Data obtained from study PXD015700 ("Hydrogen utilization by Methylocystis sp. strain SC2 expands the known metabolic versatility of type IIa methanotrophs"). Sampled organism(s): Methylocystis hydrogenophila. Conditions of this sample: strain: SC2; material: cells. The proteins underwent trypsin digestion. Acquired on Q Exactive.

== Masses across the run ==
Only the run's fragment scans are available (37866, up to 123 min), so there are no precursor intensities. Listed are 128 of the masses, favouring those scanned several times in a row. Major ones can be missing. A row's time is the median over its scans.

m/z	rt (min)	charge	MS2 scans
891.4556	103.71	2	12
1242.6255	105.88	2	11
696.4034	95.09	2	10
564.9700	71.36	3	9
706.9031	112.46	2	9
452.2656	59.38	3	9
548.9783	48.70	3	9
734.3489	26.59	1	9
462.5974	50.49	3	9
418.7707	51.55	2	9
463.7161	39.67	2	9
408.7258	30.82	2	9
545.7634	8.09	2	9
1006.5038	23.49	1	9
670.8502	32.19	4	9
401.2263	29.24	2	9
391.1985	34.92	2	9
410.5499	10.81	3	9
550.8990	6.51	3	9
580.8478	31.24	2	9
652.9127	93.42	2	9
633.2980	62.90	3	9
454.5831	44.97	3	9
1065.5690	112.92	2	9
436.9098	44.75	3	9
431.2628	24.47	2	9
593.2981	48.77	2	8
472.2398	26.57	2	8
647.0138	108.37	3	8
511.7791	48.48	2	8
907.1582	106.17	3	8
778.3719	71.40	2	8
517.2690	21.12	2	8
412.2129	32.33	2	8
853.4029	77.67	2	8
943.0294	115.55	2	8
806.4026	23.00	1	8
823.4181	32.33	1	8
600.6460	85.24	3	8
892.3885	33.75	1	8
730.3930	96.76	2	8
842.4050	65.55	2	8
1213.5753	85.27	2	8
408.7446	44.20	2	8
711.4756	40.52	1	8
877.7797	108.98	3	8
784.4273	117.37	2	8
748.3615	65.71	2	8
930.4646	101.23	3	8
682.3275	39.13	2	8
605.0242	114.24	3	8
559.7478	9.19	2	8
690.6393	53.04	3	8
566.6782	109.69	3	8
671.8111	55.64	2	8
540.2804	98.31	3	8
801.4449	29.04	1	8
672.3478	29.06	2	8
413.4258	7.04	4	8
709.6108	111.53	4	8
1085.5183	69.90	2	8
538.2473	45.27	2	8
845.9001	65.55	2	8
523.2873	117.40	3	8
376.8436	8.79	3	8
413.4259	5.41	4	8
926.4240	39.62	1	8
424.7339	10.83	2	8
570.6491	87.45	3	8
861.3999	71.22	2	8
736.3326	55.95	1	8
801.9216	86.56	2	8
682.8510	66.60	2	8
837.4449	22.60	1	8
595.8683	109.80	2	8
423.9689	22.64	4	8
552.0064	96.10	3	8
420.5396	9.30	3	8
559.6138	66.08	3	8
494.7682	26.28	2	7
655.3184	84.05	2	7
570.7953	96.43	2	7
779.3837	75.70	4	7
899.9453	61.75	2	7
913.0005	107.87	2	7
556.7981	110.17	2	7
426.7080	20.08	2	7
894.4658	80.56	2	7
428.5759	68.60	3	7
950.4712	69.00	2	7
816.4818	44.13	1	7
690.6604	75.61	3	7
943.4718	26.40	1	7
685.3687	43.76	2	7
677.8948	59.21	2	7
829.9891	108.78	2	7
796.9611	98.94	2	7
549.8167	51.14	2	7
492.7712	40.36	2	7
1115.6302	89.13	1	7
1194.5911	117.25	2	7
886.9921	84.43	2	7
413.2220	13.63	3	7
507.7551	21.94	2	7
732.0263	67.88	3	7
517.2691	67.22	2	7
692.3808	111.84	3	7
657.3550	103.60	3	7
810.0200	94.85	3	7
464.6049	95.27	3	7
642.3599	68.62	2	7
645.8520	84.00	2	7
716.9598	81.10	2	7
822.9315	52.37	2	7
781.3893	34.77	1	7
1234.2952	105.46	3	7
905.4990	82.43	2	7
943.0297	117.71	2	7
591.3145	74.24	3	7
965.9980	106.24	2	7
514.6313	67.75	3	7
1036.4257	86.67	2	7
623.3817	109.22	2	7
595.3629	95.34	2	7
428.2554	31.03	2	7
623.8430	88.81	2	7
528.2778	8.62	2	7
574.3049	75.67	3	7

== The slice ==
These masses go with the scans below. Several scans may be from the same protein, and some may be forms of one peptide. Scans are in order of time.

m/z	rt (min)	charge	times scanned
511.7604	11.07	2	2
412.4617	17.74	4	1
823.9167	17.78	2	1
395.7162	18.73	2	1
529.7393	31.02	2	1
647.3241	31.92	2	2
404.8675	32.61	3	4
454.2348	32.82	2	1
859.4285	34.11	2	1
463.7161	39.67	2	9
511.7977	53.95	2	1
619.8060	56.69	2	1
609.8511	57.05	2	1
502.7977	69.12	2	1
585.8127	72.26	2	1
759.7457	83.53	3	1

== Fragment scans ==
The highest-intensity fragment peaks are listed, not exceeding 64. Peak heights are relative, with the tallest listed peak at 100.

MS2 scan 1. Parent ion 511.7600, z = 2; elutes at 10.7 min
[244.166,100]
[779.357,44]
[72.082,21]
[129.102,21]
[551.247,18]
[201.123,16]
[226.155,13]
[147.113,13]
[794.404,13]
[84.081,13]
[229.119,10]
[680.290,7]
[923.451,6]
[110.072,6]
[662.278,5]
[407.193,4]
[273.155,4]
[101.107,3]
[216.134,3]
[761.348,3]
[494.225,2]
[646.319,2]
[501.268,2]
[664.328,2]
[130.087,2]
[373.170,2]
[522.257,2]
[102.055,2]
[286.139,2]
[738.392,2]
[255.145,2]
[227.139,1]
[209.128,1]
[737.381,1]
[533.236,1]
Match: VEGSKYDPK
Estimated probability: 0.99
Peak annotations:
147.113 y1
244.166 y2
522.257 y4
737.381 y6
794.404 y7
923.451 y8
229.119 b2
286.139 b3
373.170 b4
501.268 b5
664.328 b6
779.357 b7
129.102 y1-H2O
130.087 y1-NH3
226.155 y2-H2O
227.139 y2-NH3
646.319 b6-H2O
761.348 b7-H2O
201.123 a2
216.134 int. SK
255.145 int. GSK-H2O
273.155 int. GSK
407.193 int. KYD
494.225 int. SKYD
72.082 imm(V)
84.081 imm(K-NH3)
101.107 imm(K)
102.055 imm(E)

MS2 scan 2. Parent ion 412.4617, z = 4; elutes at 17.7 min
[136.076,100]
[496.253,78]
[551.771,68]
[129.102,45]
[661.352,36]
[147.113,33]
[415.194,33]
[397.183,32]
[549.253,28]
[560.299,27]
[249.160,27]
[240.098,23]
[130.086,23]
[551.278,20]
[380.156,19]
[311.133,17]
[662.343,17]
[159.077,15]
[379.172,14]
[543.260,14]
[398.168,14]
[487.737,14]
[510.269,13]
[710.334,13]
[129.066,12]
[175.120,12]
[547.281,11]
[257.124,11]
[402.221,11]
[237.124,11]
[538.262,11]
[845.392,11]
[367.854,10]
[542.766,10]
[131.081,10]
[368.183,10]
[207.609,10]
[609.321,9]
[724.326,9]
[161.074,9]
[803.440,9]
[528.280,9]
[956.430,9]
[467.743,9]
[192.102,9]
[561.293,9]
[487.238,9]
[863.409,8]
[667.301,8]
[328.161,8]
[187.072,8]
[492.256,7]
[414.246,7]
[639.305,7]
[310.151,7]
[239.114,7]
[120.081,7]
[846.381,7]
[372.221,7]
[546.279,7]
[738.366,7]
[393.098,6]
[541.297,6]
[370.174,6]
Match: QQASIQGMEERNKK
Estimated probability: 0.99
Peak annotations:
147.113 y1
803.440 y6
402.221 y6 2+
467.743 y7 2+
496.253 y8 2+
257.124 b2
328.161 b3
415.194 b4
528.280 b5
129.102 y1-H2O
130.086 y1-NH3
372.221 y3-NH3
487.737 y8-NH3 2+
551.278 y9-H2O 2+
551.771 y9-NH3 2+
239.114 b2-H2O
240.098 b2-NH3
310.151 b3-H2O
311.133 b3-NH3
397.183 b4-H2O
398.168 b4-NH3
510.269 b5-H2O
639.305 b6-NH3
131.081 int. AS-CO
159.077 int. AS

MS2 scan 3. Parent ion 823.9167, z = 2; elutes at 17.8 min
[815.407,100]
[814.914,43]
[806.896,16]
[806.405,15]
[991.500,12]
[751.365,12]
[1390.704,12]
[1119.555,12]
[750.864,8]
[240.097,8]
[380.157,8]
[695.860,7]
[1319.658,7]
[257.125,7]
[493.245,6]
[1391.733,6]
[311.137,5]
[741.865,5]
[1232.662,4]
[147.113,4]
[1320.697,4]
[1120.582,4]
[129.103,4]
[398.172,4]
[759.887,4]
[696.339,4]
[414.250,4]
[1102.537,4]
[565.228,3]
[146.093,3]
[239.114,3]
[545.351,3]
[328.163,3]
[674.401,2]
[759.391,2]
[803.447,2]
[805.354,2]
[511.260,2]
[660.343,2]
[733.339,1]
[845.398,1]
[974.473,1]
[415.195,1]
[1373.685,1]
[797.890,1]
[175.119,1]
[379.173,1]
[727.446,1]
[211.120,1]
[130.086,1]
Same neutral mass as scan 2, in a different charge state and at about the same time. Shared peaks include scan 2's b2, b3, b4, y1 and y6.
Match: QQASIQGMEERNKK
Estimated probability: 0.99
Peak annotations:
147.113 y1
545.351 y4
674.401 y5
803.447 y6
991.500 y8
1119.555 y9
1232.662 y10
1319.658 y11
660.343 y11 2+
1390.704 y12
695.860 y12 2+
759.887 y13 2+
257.125 b2
328.163 b3
415.195 b4
750.864 b13 2+
129.103 y1-H2O
130.086 y1-NH3
974.473 y8-NH3
1102.537 y9-NH3
1373.685 y12-NH3
751.365 y13-NH3 2+
239.114 b2-H2O
240.097 b2-NH3
311.137 b3-NH3
398.172 b4-NH3
511.260 b5-NH3
696.339 b7-NH3
741.865 b13-H2O 2+
814.914 precursor-H2O 2+
815.407 precursor-NH3 2+

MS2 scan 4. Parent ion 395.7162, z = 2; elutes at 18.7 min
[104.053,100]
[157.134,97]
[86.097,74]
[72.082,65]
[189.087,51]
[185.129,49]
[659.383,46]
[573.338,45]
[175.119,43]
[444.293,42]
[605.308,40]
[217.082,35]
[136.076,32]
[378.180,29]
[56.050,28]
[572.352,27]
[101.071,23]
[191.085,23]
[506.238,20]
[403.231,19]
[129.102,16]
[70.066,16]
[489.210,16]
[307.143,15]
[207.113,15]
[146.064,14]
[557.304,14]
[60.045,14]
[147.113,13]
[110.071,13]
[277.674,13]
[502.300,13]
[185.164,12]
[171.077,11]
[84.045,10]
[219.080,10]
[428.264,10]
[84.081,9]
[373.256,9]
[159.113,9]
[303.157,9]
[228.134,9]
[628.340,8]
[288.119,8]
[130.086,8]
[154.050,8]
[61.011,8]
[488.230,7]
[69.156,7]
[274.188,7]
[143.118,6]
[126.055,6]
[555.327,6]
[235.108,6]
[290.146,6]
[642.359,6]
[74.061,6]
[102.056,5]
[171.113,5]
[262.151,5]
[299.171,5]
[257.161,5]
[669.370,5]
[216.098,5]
Match: MSQAVVR
Estimated probability: 0.99
Peak annotations:
175.119 y1
274.188 y2
373.256 y3
444.293 y4
572.352 y5
659.383 y6
219.080 b2
257.161 y2-NH3
555.327 y5-NH3
642.359 y6-NH3
191.085 a2
299.171 int. QAV
60.045 imm(S)
72.082 imm(V)
84.045 imm(Q-NH3)
101.071 imm(Q)
104.053 imm(M)

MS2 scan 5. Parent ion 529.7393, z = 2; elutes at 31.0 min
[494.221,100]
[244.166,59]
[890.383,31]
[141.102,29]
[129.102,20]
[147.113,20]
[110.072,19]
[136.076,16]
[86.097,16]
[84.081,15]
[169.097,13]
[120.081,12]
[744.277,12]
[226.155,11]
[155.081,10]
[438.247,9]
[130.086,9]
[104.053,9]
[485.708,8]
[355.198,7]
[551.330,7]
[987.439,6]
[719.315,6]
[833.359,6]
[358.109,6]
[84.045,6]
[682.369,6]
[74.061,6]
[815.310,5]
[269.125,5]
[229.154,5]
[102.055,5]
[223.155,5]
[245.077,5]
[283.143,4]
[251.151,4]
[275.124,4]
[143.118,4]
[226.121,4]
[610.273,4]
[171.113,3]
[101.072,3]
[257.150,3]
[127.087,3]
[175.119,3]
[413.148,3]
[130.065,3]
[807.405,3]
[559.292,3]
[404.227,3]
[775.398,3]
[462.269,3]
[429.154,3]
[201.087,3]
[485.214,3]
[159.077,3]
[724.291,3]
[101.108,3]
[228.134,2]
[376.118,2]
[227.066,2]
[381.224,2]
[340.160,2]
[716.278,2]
Match: APGNC(cam)WEPK
Estimated probability: 0.99
Peak annotations:
147.113 y1
244.166 y2
559.292 y4
719.315 y5
833.359 y6
890.383 y7
987.439 y8
494.221 y8 2+
169.097 b2
226.121 b3
340.160 b4
815.310 b7
129.102 y1-H2O
130.086 y1-NH3
226.155 y2-H2O
355.198 y3-H2O
485.214 y8-H2O 2+
485.708 y8-NH3 2+
141.102 a2
127.087 int. PG-CO
155.081 int. PG
269.125 int. PGN
429.154 int. PGNC(cam)
744.277 int. PGNC(cam)WE
84.045 imm(E-H2O)
84.081 imm(K-NH3)
101.108 imm(K)
102.055 imm(E)

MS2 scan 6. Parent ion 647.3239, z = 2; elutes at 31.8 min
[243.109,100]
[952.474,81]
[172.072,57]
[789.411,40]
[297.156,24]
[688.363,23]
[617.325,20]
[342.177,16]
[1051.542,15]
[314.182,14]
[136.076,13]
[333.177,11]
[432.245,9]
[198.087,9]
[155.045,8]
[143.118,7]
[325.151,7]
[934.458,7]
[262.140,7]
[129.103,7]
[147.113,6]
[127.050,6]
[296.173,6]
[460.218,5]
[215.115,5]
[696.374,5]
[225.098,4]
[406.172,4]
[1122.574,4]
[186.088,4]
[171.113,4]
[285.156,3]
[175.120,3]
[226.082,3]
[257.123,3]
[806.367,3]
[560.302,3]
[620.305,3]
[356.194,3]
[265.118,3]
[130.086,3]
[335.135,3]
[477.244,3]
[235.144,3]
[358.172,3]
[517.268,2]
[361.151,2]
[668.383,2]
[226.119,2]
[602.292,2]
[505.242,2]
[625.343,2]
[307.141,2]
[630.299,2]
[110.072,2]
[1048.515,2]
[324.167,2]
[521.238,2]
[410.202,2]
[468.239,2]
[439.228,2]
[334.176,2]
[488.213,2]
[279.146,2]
Match: GNAVYTAGQVADK
Estimated probability: 0.99
Peak annotations:
147.113 y1
262.140 y2
333.177 y3
432.245 y4
560.302 y5
617.325 y6
688.363 y7
789.411 y8
952.474 y9
1051.542 y10
1122.574 y11
172.072 b2
243.109 b3
342.177 b4
505.242 b5
129.103 y1-H2O
130.086 y1-NH3
934.458 y9-H2O
517.268 y10-H2O 2+
155.045 b2-NH3
225.098 b3-H2O
226.082 b3-NH3
324.167 b4-H2O
325.151 b4-NH3
488.213 b5-NH3
215.115 a3
314.182 a4
477.244 a5
143.118 int. AV-CO
171.113 int. AV
186.088 int. NA
257.123 int. AGQ
265.118 int. YT
285.156 int. NAV
334.176 int. AVY
356.194 int. AGQV
358.172 int. TAGQ
136.076 imm(Y)

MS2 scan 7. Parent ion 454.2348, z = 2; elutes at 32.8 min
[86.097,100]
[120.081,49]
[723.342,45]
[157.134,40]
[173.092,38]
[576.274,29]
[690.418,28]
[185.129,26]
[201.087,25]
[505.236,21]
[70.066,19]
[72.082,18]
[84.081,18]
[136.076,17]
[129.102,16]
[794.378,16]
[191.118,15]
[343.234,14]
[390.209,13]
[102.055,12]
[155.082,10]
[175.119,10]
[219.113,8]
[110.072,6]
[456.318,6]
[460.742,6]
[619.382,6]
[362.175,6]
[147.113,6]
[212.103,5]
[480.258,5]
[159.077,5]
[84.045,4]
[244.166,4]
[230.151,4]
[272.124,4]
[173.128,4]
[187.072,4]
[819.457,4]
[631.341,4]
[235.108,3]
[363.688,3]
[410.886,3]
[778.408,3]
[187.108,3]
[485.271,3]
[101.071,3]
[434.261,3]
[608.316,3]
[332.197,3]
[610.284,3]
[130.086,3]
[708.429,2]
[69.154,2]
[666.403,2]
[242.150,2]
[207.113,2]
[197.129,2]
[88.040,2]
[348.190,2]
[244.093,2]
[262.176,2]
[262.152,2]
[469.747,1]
Match: LAFADQSR
Estimated probability: 0.99
Peak annotations:
175.119 y1
262.152 y2
390.209 y3
505.236 y4
576.274 y5
723.342 y6
362.175 y6 2+
794.378 y7
185.129 b2
332.197 b3
157.134 a2
159.077 int. AD-CO
187.072 int. AD
191.118 int. AF-CO
219.113 int. AF
244.093 int. DQ
84.045 imm(Q-NH3)
86.097 imm(L/I)
88.040 imm(D)
101.071 imm(Q)
120.081 imm(F)

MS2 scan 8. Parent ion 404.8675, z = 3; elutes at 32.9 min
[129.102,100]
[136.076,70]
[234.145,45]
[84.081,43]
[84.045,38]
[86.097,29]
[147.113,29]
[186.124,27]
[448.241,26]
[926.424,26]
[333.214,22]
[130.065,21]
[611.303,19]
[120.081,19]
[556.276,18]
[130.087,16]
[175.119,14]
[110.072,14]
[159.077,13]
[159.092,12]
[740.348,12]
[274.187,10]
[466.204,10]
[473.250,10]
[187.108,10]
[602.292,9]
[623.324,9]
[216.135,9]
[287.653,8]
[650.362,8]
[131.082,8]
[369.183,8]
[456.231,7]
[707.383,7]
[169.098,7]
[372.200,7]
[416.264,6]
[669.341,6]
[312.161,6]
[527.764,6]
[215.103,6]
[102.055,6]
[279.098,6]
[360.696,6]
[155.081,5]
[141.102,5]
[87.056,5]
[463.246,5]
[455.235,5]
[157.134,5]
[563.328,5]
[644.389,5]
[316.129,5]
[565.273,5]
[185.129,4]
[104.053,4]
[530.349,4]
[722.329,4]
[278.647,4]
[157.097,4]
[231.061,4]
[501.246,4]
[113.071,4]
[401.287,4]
Match: TGKWEYDVSK
Estimated probability: 0.99
Peak annotations:
147.113 y1
234.145 y2
333.214 y3
448.241 y4
611.303 y5
740.348 y6
926.424 y7
527.764 y8 2+
556.276 y9 2+
159.077 b2
473.250 b4
602.292 b5
129.102 y1-H2O
130.087 y1-NH3
216.135 y2-H2O
722.329 y6-H2O
131.082 a2
169.098 int. VS-H2O
186.124 int. GK
187.108 int. VS
215.103 int. DV
279.098 int. YD
316.129 int. WE
372.200 int. GKW
501.246 int. GKWE
84.045 imm(E-H2O)
84.081 imm(K-NH3)
102.055 imm(E)
136.076 imm(Y)
159.092 imm(W)

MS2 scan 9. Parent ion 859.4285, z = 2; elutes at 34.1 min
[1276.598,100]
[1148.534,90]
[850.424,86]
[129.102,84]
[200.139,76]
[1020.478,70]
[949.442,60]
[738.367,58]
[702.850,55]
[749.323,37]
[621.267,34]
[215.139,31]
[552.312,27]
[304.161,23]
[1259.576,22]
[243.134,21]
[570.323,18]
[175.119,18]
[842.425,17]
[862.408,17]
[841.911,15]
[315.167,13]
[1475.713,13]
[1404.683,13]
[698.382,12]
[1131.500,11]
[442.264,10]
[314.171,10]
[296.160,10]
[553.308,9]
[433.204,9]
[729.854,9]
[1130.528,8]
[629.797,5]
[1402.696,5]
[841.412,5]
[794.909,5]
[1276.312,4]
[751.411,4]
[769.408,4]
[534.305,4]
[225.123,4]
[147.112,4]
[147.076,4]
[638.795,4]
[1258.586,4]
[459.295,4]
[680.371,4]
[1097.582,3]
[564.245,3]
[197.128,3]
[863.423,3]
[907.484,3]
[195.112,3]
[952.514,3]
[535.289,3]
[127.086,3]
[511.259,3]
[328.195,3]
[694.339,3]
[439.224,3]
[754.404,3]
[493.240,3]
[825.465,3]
Match: EIAKQQASIQGMEER
Estimated probability: 0.99
Peak annotations:
175.119 y1
304.161 y2
433.204 y3
564.245 y4
621.267 y5
749.323 y6
862.408 y7
949.442 y8
1020.478 y9
1148.534 y10
1276.598 y11
638.795 y11 2+
1404.683 y12
702.850 y12 2+
1475.713 y13
738.367 y13 2+
794.909 y14 2+
243.134 b2
314.171 b3
442.264 b4
570.323 b5
698.382 b6
1130.528 y10-H2O
1131.500 y10-NH3
1258.586 y11-H2O
1259.576 y11-NH3
629.797 y11-H2O 2+
694.339 y12-NH3 2+
729.854 y13-NH3 2+
225.123 b2-H2O
296.160 b3-H2O
552.312 b5-H2O
680.371 b6-H2O
751.411 b7-H2O
952.514 b9-NH3
215.139 a2
850.424 precursor-H2O 2+
200.139 int. AK
328.195 int. AKQ

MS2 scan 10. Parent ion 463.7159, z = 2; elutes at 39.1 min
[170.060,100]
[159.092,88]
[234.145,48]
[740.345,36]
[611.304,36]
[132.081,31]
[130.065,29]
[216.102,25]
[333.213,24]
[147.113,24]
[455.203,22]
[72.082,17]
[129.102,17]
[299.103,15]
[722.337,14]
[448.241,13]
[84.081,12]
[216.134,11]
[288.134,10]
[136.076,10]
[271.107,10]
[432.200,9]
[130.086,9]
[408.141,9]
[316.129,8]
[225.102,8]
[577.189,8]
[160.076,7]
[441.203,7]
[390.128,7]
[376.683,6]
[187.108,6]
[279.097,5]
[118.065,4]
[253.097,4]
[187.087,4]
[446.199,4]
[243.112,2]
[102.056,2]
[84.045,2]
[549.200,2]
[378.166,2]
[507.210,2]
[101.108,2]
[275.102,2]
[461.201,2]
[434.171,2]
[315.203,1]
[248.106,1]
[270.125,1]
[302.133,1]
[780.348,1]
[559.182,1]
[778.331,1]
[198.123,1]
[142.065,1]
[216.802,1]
Compared with scan 8, this peptide measures about 286.16 Da lighter. Recurring here: that scan's y1, y2, y3, y4, y5 and y6. Shifted by that mass: scan 8's b5 to 316.129 (b2 here).
Match: WEYDVSK
Estimated probability: 0.99
Peak annotations:
147.113 y1
234.145 y2
333.213 y3
448.241 y4
611.304 y5
740.345 y6
316.129 b2
129.102 y1-H2O
130.086 y1-NH3
216.134 y2-H2O
315.203 y3-H2O
722.337 y6-H2O
288.134 a2
455.203 precursor-NH3 2+
187.108 int. VS
279.097 int. YD
302.133 int. DVS
378.166 int. YDV
390.128 int. EYD-H2O
408.141 int. EYD
507.210 int. EYDV
72.082 imm(V)
84.045 imm(E-H2O)
84.081 imm(K-NH3)
101.108 imm(K)
102.056 imm(E)
136.076 imm(Y)
159.092 imm(W)

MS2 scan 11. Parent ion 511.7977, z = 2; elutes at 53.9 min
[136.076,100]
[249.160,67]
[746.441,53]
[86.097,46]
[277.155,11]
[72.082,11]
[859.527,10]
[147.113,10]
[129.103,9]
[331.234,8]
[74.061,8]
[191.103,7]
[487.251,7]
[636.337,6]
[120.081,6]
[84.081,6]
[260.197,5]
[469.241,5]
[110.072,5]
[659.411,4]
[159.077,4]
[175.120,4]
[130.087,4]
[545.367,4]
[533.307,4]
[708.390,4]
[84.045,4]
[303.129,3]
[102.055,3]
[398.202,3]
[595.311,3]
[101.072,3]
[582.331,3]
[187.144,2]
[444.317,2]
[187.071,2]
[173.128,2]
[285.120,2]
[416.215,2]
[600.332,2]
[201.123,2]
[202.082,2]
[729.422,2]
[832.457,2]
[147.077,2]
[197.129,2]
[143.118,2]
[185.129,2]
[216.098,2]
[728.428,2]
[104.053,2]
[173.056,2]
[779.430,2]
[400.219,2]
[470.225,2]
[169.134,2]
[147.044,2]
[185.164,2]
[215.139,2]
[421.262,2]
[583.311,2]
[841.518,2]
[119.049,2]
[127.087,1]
Match: YLSNTLALK
Estimated probability: 0.99
Peak annotations:
147.113 y1
260.197 y2
331.234 y3
444.317 y4
545.367 y5
659.411 y6
746.441 y7
859.527 y8
277.155 b2
129.103 y1-H2O
130.087 y1-NH3
728.428 y7-H2O
729.422 y7-NH3
841.518 y8-H2O
421.262 y8-H2O 2+
249.160 a2
173.128 int. LS-CO
185.129 int. LA
187.144 int. TL-CO
197.129 int. TL-H2O
201.123 int. LS
202.082 int. SN
215.139 int. TL
216.098 int. NT
285.120 int. SNT-H2O
303.129 int. SNT
400.219 int. NTLA
416.215 int. LSNT
74.061 imm(T)
84.081 imm(K-NH3)
86.097 imm(L/I)
136.076 imm(Y)

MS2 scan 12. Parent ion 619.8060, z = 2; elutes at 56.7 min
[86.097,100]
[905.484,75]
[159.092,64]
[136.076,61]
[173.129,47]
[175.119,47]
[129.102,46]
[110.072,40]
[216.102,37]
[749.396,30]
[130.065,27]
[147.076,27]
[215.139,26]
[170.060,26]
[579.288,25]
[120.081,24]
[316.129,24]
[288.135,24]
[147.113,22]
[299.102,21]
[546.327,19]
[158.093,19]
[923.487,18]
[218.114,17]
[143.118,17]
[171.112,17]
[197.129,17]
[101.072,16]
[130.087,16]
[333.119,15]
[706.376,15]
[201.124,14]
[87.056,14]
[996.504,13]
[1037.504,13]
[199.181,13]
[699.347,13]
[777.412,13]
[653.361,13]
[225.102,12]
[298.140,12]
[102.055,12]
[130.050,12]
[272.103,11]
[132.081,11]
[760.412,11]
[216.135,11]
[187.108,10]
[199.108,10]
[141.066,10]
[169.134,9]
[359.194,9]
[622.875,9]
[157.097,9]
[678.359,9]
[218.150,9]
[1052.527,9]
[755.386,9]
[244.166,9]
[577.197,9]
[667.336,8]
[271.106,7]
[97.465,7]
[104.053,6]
Relative to scan 10, the neutral mass is about 312.18 Da heavier. Recurring here: scan 10's b2. Shifted by that mass: scan 10's y2 to 546.327 (y5 here), y4 to 760.412 (y7 here), y5 to 923.487 (y8 here), y6 to 1052.527 (y9 here).
Match: WEYDVSKIAQ
Estimated probability: 0.99
Peak annotations:
147.076 y1
218.114 y2
546.327 y5
760.412 y7
923.487 y8
1052.527 y9
316.129 b2
130.050 y1-NH3
905.484 y8-H2O
288.135 a2
86.097 imm(L/I)
101.072 imm(Q)
102.055 imm(E)
136.076 imm(Y)
159.092 imm(W)

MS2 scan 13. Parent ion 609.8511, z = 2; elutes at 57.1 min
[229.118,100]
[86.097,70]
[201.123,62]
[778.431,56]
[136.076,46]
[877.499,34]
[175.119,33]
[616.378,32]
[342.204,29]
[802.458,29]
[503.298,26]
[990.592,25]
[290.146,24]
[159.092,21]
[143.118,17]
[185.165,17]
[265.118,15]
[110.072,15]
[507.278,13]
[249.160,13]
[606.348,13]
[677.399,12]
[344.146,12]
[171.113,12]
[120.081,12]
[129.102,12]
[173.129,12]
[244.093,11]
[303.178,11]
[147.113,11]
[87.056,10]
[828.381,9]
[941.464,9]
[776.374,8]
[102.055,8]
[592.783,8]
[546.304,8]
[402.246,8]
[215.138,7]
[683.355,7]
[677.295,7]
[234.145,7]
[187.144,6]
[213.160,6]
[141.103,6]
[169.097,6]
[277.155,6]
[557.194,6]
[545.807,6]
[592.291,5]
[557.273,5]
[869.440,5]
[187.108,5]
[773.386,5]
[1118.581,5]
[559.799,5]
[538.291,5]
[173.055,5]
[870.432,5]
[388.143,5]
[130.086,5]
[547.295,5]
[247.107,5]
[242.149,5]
Match: none found

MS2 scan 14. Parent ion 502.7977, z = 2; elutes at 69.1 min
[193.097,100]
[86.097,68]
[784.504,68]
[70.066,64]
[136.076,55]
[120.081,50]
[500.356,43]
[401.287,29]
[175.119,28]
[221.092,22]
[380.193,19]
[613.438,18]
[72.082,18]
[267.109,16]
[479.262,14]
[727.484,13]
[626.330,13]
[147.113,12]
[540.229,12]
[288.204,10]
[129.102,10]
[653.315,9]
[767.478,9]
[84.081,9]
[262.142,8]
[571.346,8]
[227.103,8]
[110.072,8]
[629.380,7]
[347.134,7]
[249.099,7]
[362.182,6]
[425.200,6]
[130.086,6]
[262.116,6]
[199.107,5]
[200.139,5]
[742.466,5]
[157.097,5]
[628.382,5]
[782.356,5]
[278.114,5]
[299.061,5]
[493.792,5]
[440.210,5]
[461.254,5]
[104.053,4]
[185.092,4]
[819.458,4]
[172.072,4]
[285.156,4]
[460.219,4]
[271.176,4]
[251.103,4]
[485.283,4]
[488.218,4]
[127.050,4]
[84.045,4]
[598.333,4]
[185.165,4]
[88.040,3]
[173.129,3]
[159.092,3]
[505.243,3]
Match: GYGNLVLIR
Estimated probability: 0.99
Peak annotations:
175.119 y1
288.204 y2
401.287 y3
500.356 y4
613.438 y5
727.484 y6
784.504 y7
221.092 b2
278.114 b3
505.243 b5
271.176 y2-NH3
767.478 y7-NH3
488.218 b5-NH3
193.097 a2
493.792 precursor-H2O 2+
172.072 int. GN
285.156 int. GNL
72.082 imm(V)
86.097 imm(L/I)
136.076 imm(Y)
Apparently also in the isolation window: EHIVFPEIDYDK (3+, m/z 502.25): y1 147.113, y2 262.142, b2 267.109, b3 380.193, y3 425.200, b4 479.262, y4 540.229, b5 626.330, y5 653.315, y6 782.356

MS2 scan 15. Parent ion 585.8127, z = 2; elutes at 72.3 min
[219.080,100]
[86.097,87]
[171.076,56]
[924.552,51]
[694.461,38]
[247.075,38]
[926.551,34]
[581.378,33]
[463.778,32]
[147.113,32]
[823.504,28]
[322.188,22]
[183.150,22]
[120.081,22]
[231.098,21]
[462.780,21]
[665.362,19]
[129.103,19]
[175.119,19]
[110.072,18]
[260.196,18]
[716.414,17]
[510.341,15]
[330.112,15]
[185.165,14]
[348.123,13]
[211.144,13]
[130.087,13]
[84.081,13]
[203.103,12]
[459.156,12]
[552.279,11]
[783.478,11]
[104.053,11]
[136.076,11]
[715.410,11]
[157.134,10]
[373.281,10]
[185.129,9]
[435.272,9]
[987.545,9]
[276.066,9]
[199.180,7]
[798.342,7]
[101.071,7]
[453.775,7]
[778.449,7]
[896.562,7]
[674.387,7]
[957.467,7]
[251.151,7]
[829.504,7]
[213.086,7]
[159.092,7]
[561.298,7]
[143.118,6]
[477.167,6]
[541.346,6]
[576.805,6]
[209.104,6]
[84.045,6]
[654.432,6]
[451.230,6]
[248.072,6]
Match: DMTEIAHILK
Estimated probability: 0.99
Peak annotations:
147.113 y1
260.196 y2
373.281 y3
510.341 y4
581.378 y5
694.461 y6
823.504 y7
924.552 y8
462.780 y8 2+
247.075 b2
348.123 b3
477.167 b4
798.342 b7
129.103 y1-H2O
130.087 y1-NH3
453.775 y8-H2O 2+
330.112 b3-H2O
459.156 b4-H2O
219.080 a2
576.805 precursor-H2O 2+
157.134 int. IA-CO
185.129 int. IA
203.103 int. TE-CO
209.104 int. AH
213.086 int. TE-H2O
231.098 int. TE
251.151 int. HI
322.188 int. IAH
435.272 int. IAHI
451.230 int. EIAH
84.045 imm(E-H2O)
84.081 imm(K-NH3)
86.097 imm(L/I)
104.053 imm(M)
110.072 imm(H)

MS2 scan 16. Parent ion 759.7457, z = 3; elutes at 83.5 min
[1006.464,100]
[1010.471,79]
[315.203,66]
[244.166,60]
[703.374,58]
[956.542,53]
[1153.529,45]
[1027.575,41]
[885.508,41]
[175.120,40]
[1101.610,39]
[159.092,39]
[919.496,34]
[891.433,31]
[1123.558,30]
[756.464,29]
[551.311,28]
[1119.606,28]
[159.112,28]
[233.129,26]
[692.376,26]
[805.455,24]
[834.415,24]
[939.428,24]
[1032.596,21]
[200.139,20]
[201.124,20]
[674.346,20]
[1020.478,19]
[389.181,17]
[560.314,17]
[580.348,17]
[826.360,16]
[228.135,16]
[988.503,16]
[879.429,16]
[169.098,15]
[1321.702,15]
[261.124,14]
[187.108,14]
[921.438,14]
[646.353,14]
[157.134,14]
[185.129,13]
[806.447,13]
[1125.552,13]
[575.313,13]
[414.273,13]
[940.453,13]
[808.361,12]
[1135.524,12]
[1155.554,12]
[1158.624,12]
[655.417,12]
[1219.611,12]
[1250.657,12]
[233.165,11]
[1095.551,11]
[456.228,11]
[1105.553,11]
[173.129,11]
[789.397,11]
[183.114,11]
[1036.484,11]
Match: IALEHQIGGLSMAAETQLVAPK
Estimated probability: 0.99
Peak annotations:
244.166 y2
315.203 y3
414.273 y4
655.417 y6
756.464 y7
885.508 y8
956.542 y9
1027.575 y10
1158.624 y11
185.129 b2
692.376 b6
805.455 b7
919.496 b9
1032.596 b10
1119.606 b11
560.314 b11 2+
1250.657 b12
1321.702 b13
1101.610 b11-H2O
551.311 b11-H2O 2+
157.134 a2
228.135 int. IGG

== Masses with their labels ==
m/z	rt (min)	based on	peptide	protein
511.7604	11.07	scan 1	VEGSKYDPK	Methanol dehydrogenase [cytochrome c] subunit 2 (A0A9W6LUL7)
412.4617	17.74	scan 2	QQASIQGMEERNKK	Methanol dehydrogenase [cytochrome c] subunit 2 (A0A9W6LUL7)
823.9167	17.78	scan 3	QQASIQGMEERNKK	Methanol dehydrogenase [cytochrome c] subunit 2 (A0A9W6LUL7)
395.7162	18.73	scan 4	MSQAVVR	RidA family protein (A0ABX6EHV2)
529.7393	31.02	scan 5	APGNC(cam)WEPK	Methanol dehydrogenase [cytochrome c] subunit 2 (A0A9W6LUL7)
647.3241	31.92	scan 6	GNAVYTAGQVADK	RidA family protein (A0ABX6EHV2)
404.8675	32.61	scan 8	TGKWEYDVSK	Methanol dehydrogenase [cytochrome c] subunit 2 (A0A9W6LUL7)
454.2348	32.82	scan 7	LAFADQSR	DNA-binding response regulator (A0A3G8MBN0)
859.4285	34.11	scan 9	EIAKQQASIQGMEER	Methanol dehydrogenase [cytochrome c] subunit 2 (A0A9W6LUL7)
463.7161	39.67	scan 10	WEYDVSK	Methanol dehydrogenase [cytochrome c] subunit 2 (A0A9W6LUL7)
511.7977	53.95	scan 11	YLSNTLALK	DNA-binding response regulator (A0A3G8MBN0)
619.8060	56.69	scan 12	WEYDVSKIAQ	Methanol dehydrogenase [cytochrome c] subunit 2 (A0A9W6LUL7)
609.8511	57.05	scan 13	no label	-
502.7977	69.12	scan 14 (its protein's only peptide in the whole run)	GYGNLVLIR	Peptidoglycan DD-metalloendopeptidase family protein (A0ABX6EFV9) (rests on one peptide)
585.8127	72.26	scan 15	DMTEIAHILK	DNA-binding response regulator (A0A3G8MBN0)
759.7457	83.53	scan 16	IALEHQIGGLSMAAETQLVAPK	TonB-dependent receptor (A0A3G8M588)

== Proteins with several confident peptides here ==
- Scans 1, 2, 3, 5, 8, 9, 10 and 12: 7 peptides of Methanol dehydrogenase [cytochrome c] subunit 2 (LMG27198_46110, A0A9W6LUL7, Methylocystis echinoides). These scans cover residues 31-39, 46-54, 59-76 and 84-96 of its 96 residues.
- Scans 4 and 6: 2 peptides of RidA family protein (F7D13_08210, A0ABX6EHV2, Methylocystis rosea). These scans cover residues 13-32 of its 117 residues.
- Scans 7, 11 and 15: 3 peptides of DNA-binding response regulator (EHO51_16485, A0A3G8MBN0, Methylocystis rosea). These scans cover residues 122-138 and 162-171 of its 210 residues.